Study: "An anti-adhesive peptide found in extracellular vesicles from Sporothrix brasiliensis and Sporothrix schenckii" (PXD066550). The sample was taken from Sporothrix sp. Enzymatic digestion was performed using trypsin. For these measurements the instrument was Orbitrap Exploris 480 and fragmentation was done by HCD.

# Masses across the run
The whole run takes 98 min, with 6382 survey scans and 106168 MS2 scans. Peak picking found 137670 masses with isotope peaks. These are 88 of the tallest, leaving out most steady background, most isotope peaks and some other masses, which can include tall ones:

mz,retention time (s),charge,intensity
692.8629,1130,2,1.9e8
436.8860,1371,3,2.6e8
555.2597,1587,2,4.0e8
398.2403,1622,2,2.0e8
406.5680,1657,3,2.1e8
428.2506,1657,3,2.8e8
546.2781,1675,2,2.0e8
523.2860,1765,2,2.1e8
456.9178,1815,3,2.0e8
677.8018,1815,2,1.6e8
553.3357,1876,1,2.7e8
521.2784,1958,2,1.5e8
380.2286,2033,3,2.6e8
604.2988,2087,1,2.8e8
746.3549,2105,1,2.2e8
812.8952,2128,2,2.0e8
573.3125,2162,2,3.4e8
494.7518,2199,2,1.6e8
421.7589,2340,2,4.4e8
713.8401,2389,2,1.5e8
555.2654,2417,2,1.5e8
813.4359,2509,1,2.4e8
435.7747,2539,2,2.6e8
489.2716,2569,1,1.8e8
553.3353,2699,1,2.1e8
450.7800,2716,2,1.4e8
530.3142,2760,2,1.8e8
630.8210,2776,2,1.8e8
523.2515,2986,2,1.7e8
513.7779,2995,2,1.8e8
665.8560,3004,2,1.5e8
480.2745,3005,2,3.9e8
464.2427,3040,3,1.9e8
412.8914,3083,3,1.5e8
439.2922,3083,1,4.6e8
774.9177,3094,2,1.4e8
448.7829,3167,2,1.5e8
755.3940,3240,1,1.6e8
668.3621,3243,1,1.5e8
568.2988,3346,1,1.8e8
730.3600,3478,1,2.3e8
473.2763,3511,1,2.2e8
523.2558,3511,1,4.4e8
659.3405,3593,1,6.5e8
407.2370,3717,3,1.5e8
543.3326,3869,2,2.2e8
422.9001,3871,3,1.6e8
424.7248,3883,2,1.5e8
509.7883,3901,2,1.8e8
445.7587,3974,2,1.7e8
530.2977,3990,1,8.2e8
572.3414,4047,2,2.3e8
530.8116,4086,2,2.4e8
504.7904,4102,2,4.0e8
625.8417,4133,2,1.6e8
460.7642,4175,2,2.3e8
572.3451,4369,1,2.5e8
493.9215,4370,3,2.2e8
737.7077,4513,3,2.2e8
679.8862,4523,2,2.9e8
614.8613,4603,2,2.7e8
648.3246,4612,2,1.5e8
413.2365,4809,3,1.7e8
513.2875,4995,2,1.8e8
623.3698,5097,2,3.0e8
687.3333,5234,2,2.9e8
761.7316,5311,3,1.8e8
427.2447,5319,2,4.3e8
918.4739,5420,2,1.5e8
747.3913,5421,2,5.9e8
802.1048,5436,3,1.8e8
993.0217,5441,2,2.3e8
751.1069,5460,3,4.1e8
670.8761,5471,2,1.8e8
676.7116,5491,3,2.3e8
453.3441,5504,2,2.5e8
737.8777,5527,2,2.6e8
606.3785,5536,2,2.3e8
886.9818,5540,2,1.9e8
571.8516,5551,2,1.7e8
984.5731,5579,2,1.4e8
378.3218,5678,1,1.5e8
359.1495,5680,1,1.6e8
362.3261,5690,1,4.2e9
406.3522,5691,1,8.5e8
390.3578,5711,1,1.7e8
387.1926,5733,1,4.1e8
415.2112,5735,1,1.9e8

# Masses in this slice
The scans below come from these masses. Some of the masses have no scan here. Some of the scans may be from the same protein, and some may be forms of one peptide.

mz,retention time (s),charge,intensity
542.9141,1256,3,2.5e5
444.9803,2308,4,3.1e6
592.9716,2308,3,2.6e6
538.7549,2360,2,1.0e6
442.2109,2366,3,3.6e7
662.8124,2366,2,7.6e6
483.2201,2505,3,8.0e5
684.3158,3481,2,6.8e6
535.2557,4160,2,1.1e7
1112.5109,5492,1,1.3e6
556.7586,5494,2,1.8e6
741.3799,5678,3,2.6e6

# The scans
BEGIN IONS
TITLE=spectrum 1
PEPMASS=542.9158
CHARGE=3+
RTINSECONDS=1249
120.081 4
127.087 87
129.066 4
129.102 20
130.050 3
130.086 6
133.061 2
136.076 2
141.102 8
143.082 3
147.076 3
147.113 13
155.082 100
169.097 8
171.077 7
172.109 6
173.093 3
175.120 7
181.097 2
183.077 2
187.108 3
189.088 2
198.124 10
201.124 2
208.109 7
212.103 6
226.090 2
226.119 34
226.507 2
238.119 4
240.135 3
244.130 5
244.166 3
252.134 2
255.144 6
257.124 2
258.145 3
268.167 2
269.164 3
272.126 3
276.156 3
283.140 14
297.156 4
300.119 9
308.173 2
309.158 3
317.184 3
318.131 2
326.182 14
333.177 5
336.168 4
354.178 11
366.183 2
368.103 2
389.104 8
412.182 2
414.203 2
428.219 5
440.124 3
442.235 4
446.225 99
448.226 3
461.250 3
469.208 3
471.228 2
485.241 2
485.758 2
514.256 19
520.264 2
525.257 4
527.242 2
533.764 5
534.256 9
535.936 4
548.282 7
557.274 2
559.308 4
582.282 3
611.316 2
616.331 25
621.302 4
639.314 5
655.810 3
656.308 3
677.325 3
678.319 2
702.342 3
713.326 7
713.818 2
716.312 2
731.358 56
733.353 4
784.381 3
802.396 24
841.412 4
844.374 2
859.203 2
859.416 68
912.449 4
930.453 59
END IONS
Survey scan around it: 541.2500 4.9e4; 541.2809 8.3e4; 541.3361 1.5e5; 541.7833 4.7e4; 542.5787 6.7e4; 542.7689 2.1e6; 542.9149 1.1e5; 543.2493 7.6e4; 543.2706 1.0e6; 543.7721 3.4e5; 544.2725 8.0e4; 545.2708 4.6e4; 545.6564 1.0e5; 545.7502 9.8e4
Peptide call: EADFRDQSESTNAR isolated at M+1
Probability: 60%
From: Emp24p/erv25p-related protein (ERP1, A0ABP0ARY8, Sporothrix eucalyptigena), if the peptide is right
Assignments: 120.081 (immonium F) | 173.093 (a2) | 175.120 (y1) | 183.077 (b2-H2O) | 461.250 (y4) | 548.282 (y5) | 582.282 (y10(2+)) | 655.810 (y11(2+)) | 656.308 (y11(2+) iso1) | 677.325 (y6) | 713.326 (y12(2+))

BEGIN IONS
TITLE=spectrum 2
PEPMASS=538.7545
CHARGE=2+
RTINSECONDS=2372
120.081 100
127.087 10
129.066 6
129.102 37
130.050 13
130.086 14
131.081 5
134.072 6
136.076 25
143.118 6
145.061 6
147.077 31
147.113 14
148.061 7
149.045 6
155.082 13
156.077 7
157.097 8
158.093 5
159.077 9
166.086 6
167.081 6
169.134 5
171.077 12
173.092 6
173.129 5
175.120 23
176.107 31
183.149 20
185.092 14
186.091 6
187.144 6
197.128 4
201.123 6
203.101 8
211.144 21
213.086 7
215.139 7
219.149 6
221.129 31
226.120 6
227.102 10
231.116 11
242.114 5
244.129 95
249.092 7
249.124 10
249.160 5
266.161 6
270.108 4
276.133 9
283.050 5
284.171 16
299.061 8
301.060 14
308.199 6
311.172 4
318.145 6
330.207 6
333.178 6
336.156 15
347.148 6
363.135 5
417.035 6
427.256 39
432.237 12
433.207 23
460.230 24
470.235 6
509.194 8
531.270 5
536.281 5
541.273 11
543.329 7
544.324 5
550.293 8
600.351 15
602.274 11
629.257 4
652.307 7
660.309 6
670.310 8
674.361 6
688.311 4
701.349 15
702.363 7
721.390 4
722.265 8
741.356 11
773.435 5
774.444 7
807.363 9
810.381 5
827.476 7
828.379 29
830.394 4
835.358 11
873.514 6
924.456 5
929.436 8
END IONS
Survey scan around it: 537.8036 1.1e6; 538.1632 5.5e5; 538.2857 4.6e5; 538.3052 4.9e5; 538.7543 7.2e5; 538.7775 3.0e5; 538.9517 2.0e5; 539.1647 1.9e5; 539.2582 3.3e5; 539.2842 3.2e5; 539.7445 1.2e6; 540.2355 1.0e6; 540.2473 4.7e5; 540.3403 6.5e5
Peptide call: FTSAEAGEHK
Probability: 99%
From: Emp24p/erv25p-related protein (ERP1, A0ABP0ARY8, Sporothrix eucalyptigena)
Assignments: 120.081 (immonium F) | 129.102 (y1-H2O) | 130.086 (y1-NH3) | 147.113 (y1) | 221.129 (a2) | 231.116 (b2-H2O) | 249.124 (b2) | 266.161 (y2-H2O) | 284.171 (y2) | 318.145 (b3-H2O) | 336.156 (b3) | 470.235 (y4) | 541.273 (y5) | 652.307 (y6-H2O) | 670.310 (y6) | 741.356 (y7) | 810.381 (y8-H2O) | 828.379 (y8) | 929.436 (y9)

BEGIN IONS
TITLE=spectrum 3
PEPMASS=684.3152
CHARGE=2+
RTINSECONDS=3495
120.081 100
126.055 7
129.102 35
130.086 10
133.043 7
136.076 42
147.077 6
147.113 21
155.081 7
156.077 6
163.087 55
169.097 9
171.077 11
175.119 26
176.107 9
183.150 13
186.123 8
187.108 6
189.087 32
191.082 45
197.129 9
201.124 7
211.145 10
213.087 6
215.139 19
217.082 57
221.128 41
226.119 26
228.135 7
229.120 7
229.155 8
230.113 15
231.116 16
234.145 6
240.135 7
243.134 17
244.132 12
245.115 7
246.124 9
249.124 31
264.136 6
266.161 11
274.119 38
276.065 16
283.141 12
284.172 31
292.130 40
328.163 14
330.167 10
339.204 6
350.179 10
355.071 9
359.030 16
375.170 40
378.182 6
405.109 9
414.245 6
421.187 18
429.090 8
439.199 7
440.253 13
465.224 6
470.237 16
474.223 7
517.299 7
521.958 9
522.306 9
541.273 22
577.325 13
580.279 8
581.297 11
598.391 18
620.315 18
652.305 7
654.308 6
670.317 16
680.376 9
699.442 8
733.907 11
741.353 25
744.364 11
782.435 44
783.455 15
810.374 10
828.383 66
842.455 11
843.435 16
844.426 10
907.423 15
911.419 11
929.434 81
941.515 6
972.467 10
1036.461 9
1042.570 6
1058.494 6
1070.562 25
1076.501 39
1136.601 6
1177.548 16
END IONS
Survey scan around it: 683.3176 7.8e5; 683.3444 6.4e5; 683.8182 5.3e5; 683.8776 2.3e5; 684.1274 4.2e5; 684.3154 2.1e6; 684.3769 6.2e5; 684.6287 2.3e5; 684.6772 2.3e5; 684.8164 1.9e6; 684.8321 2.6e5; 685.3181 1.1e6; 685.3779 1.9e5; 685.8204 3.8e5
Against scan 2, the neutral mass is about 291.12 Da heavier. The peaks in common include that scan's y1, y2, y4, y5, y6, y7, y8 and y9.
Peptide call: (+43.01)-FTFTSAEAGEHK
Probability: 90%
From: Emp24p/erv25p-related protein (ERP1, A0ABP0ARY8, Sporothrix eucalyptigena)
Assignments: 120.081 (immonium F) | 129.102 (y1-H2O) | 130.086 (y1-NH3) | 147.113 (y1) | 163.087 (a1) | 171.077 (TS-H2O internal) | 189.087 (TS internal) | 191.082 (b1) | 221.128 (TF-CO internal) | 249.124 (TF internal) | 264.136 (a2) | 266.161 (y2-H2O) | 274.119 (b2-H2O) | 284.172 (y2) | 292.130 (b2) | 421.187 (b3-H2O) | 439.199 (b3) | 465.224 (y9(2+)) | 470.237 (y4) | 541.273 (y5) | 580.279 (y11-H2O(2+)) | 652.305 (y6-H2O) | 670.317 (y6) | 741.353 (y7) | 810.374 (y8-H2O) | 828.383 (y8) | 911.419 (y9-H2O) | 929.434 (y9) | 1058.494 (y10-H2O) | 1076.501 (y10) | 1177.548 (y11)

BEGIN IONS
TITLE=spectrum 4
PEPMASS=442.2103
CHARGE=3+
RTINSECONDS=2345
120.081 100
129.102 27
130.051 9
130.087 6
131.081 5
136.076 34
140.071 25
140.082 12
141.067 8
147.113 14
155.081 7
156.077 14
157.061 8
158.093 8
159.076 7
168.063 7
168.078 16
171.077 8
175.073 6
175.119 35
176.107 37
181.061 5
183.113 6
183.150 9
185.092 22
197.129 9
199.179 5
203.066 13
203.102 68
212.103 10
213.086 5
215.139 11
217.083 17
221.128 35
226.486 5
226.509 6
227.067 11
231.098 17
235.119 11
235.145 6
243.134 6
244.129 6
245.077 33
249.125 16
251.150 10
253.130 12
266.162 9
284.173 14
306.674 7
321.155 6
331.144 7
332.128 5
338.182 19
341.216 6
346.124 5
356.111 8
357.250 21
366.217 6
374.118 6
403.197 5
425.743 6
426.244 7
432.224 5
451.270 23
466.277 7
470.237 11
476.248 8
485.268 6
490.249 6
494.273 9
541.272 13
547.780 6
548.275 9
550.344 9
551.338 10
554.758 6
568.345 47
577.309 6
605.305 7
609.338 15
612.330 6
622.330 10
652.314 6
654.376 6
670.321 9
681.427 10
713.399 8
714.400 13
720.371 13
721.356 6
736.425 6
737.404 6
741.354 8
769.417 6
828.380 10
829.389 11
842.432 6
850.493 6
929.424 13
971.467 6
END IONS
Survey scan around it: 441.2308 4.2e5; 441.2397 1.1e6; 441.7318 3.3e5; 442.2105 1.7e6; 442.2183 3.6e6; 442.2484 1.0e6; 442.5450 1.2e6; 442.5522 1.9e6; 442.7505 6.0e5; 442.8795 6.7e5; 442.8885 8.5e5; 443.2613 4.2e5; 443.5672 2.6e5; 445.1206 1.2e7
Against scan 3, this peptide measures about 43.01 Da lighter. Shared peaks include that scan's y1, y2, y4, y5, y6, y7, y8 and y9. Shifted by that mass: that scan's b2 to 249.125.
Peptide call: FTFTSAEAGEHK
Probability: 99%
From: Emp24p/erv25p-related protein (ERP1, A0ABP0ARY8, Sporothrix eucalyptigena)
Assignments: 120.081 (immonium F) | 129.102 (y1-H2O) | 130.087 (y1-NH3) | 147.113 (y1) | 221.128 (a2) | 249.125 (b2) | 266.162 (y2-H2O) | 284.173 (y2) | 470.237 (y4) | 541.272 (y5) | 652.314 (y6-H2O) | 670.321 (y6) | 741.354 (y7) | 828.380 (y8) | 929.424 (y9)

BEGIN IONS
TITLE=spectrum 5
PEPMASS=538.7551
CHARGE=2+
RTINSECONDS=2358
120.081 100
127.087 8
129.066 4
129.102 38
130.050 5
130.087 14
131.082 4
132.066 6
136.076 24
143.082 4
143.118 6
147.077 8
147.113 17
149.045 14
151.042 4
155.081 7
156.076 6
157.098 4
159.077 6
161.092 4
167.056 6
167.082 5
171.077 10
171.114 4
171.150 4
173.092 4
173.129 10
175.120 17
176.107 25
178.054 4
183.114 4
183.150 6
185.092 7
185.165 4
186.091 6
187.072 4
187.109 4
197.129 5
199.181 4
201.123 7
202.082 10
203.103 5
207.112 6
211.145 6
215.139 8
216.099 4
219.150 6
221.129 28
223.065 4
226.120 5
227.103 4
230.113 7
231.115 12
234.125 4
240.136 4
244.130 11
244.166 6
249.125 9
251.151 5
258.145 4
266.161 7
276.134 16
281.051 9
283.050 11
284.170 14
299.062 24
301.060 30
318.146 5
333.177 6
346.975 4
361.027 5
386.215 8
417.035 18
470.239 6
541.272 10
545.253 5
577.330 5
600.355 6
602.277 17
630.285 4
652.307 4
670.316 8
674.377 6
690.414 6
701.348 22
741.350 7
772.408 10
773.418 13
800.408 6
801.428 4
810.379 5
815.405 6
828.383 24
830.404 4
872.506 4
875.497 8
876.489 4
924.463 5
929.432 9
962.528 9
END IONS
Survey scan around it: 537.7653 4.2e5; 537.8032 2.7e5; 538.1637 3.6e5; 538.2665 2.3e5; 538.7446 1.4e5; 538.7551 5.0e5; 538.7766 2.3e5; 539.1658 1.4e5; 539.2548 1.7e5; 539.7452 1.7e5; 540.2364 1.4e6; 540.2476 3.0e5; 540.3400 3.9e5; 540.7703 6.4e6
The same precursor as scan 2 and at about the same time. The peaks in common include that scan's y1, y2, y4, y5, y6, y7, y8 and y9.
Peptide call: FTSAEAGEHK
Probability: 99%
From: Emp24p/erv25p-related protein (ERP1, A0ABP0ARY8, Sporothrix eucalyptigena)
Assignments: 120.081 (immonium F) | 129.102 (y1-H2O) | 130.087 (y1-NH3) | 147.113 (y1) | 221.129 (a2) | 231.115 (b2-H2O) | 249.125 (b2) | 266.161 (y2-H2O) | 284.170 (y2) | 318.146 (b3-H2O) | 470.239 (y4) | 541.272 (y5) | 652.307 (y6-H2O) | 670.316 (y6) | 741.350 (y7) | 810.379 (y8-H2O) | 828.383 (y8) | 929.432 (y9)

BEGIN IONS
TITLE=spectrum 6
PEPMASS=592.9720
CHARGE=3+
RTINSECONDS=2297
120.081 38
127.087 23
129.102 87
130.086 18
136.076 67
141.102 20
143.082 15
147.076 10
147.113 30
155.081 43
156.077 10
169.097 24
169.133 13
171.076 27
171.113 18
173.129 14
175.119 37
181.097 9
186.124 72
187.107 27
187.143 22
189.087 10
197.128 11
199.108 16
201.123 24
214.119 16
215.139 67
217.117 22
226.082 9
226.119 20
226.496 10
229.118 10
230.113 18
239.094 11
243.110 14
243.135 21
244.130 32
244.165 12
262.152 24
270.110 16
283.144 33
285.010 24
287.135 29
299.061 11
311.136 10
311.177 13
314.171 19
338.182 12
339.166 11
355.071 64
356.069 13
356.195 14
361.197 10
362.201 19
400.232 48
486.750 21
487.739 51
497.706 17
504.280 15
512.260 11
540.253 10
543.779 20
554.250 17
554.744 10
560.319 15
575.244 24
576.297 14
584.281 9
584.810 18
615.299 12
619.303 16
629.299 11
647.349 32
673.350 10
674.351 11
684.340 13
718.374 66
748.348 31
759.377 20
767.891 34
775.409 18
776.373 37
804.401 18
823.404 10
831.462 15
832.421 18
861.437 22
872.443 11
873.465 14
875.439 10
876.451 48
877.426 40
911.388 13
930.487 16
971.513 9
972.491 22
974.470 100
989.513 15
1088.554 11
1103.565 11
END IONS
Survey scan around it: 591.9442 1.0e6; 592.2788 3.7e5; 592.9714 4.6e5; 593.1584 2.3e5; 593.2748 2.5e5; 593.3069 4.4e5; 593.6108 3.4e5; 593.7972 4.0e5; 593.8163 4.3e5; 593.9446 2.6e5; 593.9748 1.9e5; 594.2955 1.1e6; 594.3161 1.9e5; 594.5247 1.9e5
Peptide call: LESTDKNKLEDLESR
Probability: 99%
From: Emp24p/erv25p-related protein (ERP1, A0ABP0ARY8, Sporothrix eucalyptigena)
Assignments: 175.119 (y1) | 215.139 (a2) | 243.135 (b2) | 244.130 (y4-NH3(2+)) | 262.152 (y2) | 486.750 (y8-NH3(2+)) | 504.280 (y4) | 512.260 (y13(3+)) | 543.779 (y9-NH3(2+)) | 619.303 (y5) | 748.348 (y6) | 759.377 (y13-NH3(2+)) | 767.891 (y13(2+)) | 823.404 (y14-H2O(2+)) | 832.421 (y14(2+)) | 861.437 (y7) | 971.513 (y8-H2O) | 972.491 (y8-NH3) | 989.513 (y8) | 1103.565 (y9)

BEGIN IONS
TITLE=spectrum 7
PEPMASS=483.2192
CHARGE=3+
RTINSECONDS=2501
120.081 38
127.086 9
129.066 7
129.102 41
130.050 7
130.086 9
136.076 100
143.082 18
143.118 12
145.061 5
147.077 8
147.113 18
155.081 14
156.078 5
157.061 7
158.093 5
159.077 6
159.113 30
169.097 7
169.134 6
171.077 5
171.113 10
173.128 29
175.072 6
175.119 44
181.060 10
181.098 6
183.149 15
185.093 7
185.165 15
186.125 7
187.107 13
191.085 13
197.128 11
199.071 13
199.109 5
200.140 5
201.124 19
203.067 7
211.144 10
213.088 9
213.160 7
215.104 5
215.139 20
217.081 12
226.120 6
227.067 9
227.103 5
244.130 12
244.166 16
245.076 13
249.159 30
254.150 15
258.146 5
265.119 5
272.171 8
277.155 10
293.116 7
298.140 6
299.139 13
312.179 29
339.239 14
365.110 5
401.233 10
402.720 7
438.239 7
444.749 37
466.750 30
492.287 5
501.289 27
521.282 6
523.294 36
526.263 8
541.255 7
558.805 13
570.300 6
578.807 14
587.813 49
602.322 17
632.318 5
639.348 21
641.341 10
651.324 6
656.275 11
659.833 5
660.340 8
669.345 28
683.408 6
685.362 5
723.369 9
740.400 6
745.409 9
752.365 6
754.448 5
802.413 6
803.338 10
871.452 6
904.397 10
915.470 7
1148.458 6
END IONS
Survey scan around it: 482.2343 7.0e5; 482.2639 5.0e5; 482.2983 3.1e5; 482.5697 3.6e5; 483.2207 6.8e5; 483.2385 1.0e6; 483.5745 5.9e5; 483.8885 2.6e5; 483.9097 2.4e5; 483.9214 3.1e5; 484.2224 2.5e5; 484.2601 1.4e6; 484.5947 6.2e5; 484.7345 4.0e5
Peptide call: ISVDETFDNDHR
Probability: 90%
From: Emp24p/erv25p-related protein (ERP1, A0ABP0ARY8, Sporothrix eucalyptigena)
Assignments: 120.081 (immonium F) | 158.093 (y1-NH3) | 173.128 (a2) | 175.119 (y1) | 201.124 (b2) | 312.179 (y2) | 541.255 (y4) | 656.275 (y5) | 803.338 (y6) | 904.397 (y7) | 1148.458 (y9)

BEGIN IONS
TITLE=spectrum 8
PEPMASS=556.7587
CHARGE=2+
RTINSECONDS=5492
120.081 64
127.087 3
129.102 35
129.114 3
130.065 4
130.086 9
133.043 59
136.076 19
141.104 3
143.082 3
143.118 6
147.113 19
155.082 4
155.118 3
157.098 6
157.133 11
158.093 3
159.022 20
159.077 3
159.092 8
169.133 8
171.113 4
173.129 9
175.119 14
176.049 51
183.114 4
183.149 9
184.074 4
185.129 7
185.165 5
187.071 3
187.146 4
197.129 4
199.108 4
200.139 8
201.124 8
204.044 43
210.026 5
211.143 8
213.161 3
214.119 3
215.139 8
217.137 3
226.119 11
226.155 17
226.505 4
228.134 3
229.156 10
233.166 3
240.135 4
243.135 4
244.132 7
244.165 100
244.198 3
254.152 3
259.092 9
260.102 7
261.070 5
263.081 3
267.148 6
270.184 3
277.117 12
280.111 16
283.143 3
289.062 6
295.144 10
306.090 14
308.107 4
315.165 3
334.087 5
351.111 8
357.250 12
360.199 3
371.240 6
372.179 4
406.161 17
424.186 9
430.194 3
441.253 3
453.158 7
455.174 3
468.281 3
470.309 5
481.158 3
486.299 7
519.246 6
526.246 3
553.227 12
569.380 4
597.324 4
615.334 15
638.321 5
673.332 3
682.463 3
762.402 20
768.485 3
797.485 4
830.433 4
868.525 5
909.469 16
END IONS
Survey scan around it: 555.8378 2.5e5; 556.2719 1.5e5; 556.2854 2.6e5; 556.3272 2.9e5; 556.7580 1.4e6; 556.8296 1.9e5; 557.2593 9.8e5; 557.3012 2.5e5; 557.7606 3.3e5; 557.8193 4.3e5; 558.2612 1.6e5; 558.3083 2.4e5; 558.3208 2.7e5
Peptide call: (+43.01)-C(+57.02)FFEELPK
Probability: 90%
From: Emp24p/erv25p-related protein (ERP1, A0ABP0ARY8, Sporothrix eucalyptigena)
Assignments: 120.081 (immonium F) | 129.102 (y1-H2O) | 130.086 (y1-NH3) | 133.043 (immonium C(cam)) | 147.113 (y1) | 176.049 (a1) | 204.044 (b1) | 226.155 (y2-H2O) | 244.165 (y2) | 351.111 (b2) | 357.250 (y3) | 372.179 (EEL internal) | 406.161 (FEE internal) | 424.186 (FFE internal) | 468.281 (y4-H2O) | 519.246 (FEEL internal) | 553.227 (FFEE internal) | 597.324 (y5-H2O) | 615.334 (y5) | 762.402 (y6) | 909.469 (y7)

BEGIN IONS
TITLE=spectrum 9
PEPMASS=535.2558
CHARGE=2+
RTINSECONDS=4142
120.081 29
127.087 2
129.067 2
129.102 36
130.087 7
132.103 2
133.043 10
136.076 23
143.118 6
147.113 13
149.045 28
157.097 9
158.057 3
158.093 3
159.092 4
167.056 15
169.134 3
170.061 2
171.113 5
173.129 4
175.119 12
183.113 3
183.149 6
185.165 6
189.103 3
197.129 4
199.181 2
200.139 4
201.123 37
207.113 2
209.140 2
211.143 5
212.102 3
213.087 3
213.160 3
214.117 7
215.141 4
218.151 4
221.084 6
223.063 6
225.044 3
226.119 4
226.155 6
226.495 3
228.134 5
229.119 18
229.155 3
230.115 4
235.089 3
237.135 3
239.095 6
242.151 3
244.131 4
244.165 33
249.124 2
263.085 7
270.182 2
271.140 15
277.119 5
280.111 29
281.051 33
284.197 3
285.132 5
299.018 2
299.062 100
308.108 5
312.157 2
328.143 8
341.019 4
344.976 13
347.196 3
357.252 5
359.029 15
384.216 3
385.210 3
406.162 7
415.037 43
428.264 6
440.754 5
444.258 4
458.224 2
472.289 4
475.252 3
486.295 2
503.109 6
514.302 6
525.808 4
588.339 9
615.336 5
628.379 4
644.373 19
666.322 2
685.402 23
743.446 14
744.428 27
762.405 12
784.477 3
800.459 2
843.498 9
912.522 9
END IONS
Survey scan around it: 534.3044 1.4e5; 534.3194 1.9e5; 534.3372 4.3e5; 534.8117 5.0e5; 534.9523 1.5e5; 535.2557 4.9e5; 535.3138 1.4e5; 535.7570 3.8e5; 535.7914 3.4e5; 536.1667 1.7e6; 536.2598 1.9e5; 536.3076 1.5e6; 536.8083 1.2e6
Against scan 8, the neutral mass is about 43.01 Da lighter. Shared peaks include that scan's y1, y2, y3, y5 and y6. Moved by the same mass: scan 8's b2 to 308.108.
Peptide call: C(+57.02)FFEELPK
Probability: 99%
From: Emp24p/erv25p-related protein (ERP1, A0ABP0ARY8, Sporothrix eucalyptigena)
Assignments: 120.081 (immonium F) | 129.102 (y1-H2O) | 130.087 (y1-NH3) | 133.043 (a1) | 147.113 (y1) | 226.155 (y2-H2O) | 244.165 (y2) | 280.111 (a2) | 308.108 (b2) | 357.252 (y3) | 486.295 (y4) | 615.336 (y5) | 762.405 (y6)

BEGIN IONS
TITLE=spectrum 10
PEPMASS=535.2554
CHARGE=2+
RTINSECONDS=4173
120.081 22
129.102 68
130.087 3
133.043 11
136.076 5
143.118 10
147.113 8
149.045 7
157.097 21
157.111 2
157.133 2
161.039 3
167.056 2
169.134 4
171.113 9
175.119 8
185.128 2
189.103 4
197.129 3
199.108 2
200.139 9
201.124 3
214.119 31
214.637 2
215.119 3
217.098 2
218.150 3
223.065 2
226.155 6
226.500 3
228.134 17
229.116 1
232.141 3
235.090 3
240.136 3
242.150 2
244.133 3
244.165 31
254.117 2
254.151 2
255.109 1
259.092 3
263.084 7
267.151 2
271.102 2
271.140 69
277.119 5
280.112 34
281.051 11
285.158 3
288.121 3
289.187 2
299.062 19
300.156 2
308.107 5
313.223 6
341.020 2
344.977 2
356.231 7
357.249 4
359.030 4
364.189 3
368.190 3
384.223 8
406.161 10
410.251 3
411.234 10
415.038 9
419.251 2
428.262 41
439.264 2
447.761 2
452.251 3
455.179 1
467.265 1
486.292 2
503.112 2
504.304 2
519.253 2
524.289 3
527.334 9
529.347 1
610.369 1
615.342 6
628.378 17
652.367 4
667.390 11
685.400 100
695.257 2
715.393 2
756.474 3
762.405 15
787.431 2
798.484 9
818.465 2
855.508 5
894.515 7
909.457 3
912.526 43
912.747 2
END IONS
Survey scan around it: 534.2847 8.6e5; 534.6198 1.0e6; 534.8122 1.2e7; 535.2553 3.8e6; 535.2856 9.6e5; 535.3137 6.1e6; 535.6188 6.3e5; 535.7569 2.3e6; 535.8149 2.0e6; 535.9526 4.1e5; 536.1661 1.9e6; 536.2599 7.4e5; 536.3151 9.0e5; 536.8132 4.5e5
Same precursor as scan 9. Shared peaks include that scan's b2, y1, y2, y3, y4, y5 and y6.
Peptide call: C(+57.02)FFEELPK
Probability: 99%
From: Emp24p/erv25p-related protein (ERP1, A0ABP0ARY8, Sporothrix eucalyptigena)
Assignments: 120.081 (immonium F) | 129.102 (y1-H2O) | 130.087 (y1-NH3) | 133.043 (a1) | 147.113 (y1) | 226.155 (y2-H2O) | 244.165 (y2) | 280.112 (a2) | 308.107 (b2) | 357.249 (y3) | 455.179 (b3) | 486.292 (y4) | 615.342 (y5) | 695.257 (b5-H2O) | 762.405 (y6) | 909.457 (y7)

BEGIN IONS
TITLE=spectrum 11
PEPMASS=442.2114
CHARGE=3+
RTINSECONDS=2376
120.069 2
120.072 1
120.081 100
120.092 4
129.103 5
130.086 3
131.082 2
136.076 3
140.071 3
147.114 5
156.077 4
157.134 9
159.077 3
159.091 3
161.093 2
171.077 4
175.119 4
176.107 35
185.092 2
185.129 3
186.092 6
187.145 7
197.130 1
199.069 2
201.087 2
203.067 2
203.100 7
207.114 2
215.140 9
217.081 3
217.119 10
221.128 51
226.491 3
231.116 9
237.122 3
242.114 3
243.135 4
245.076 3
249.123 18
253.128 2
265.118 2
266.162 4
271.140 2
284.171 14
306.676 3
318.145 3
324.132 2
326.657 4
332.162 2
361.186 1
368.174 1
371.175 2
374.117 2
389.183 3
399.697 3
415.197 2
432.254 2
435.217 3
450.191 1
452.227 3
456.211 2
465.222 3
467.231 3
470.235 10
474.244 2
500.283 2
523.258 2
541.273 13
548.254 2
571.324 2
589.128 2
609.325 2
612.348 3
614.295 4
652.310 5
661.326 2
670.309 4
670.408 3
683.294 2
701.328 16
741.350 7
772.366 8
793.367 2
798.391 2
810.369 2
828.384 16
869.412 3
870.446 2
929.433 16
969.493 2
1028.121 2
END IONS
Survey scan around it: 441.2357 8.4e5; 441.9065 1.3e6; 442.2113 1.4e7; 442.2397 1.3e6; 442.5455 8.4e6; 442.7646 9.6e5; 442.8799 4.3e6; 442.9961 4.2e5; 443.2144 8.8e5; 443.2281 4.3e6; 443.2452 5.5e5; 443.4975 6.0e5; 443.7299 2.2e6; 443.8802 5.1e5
Same precursor as scan 4. Recurring here: scan 4's y1, y2, y4, y5, y6, y7, y8 and y9.
Peptide call: FTFTSAEAGEHK
Probability: 99%
From: Emp24p/erv25p-related protein (ERP1, A0ABP0ARY8, Sporothrix eucalyptigena)
Assignments: 120.081 (immonium F) | 129.103 (y1-H2O) | 130.086 (y1-NH3) | 131.082 (SA-CO internal) | 147.114 (y1) | 159.077 (SA internal) | 201.087 (AE internal) | 207.114 (y3(2+)) | 221.128 (a2) | 231.116 (b2-H2O) | 249.123 (b2) | 266.162 (y2-H2O) | 271.140 (y5(2+)) | 284.171 (y2) | 324.132 (GEH internal) | 326.657 (y6-H2O(2+)) | 371.175 (y7(2+)) | 452.227 (y4-H2O) | 456.211 (y9-H2O(2+)) | 465.222 (y9(2+)) | 470.235 (y4) | 523.258 (y5-H2O) | 541.273 (y5) | 652.310 (y6-H2O) | 670.309 (y6) | 741.350 (y7) | 810.369 (y8-H2O) | 828.384 (y8) | 929.433 (y9)

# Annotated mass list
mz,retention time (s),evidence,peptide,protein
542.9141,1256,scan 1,EADFRDQSESTNAR isolated at M+1 (uncertain),"ERP1, if the peptide is right"
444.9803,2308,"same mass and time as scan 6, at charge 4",LESTDKNKLEDLESR,ERP1
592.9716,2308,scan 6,LESTDKNKLEDLESR,ERP1
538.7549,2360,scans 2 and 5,FTSAEAGEHK,ERP1
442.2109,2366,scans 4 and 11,FTFTSAEAGEHK,ERP1
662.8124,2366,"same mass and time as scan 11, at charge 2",FTFTSAEAGEHK,ERP1
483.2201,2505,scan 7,ISVDETFDNDHR,ERP1
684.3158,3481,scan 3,(+43.01)-FTFTSAEAGEHK,ERP1
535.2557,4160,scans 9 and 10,C(+57.02)FFEELPK,ERP1
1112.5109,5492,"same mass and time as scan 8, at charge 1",(+43.01)-C(+57.02)FFEELPK,ERP1
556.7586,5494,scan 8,(+43.01)-C(+57.02)FFEELPK,ERP1
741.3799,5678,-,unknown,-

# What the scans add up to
- Scans 2, 3, 4, 5, 6, 7, 8, 9, 10 and 11: 5 peptides of Emp24p/erv25p-related protein (ERP1, A0ABP0ARY8, Sporothrix eucalyptigena). These scans cover residues 28-35, 65-76, 88-99 and 142-156 of its 224 residues. Scan 1 may belong here too.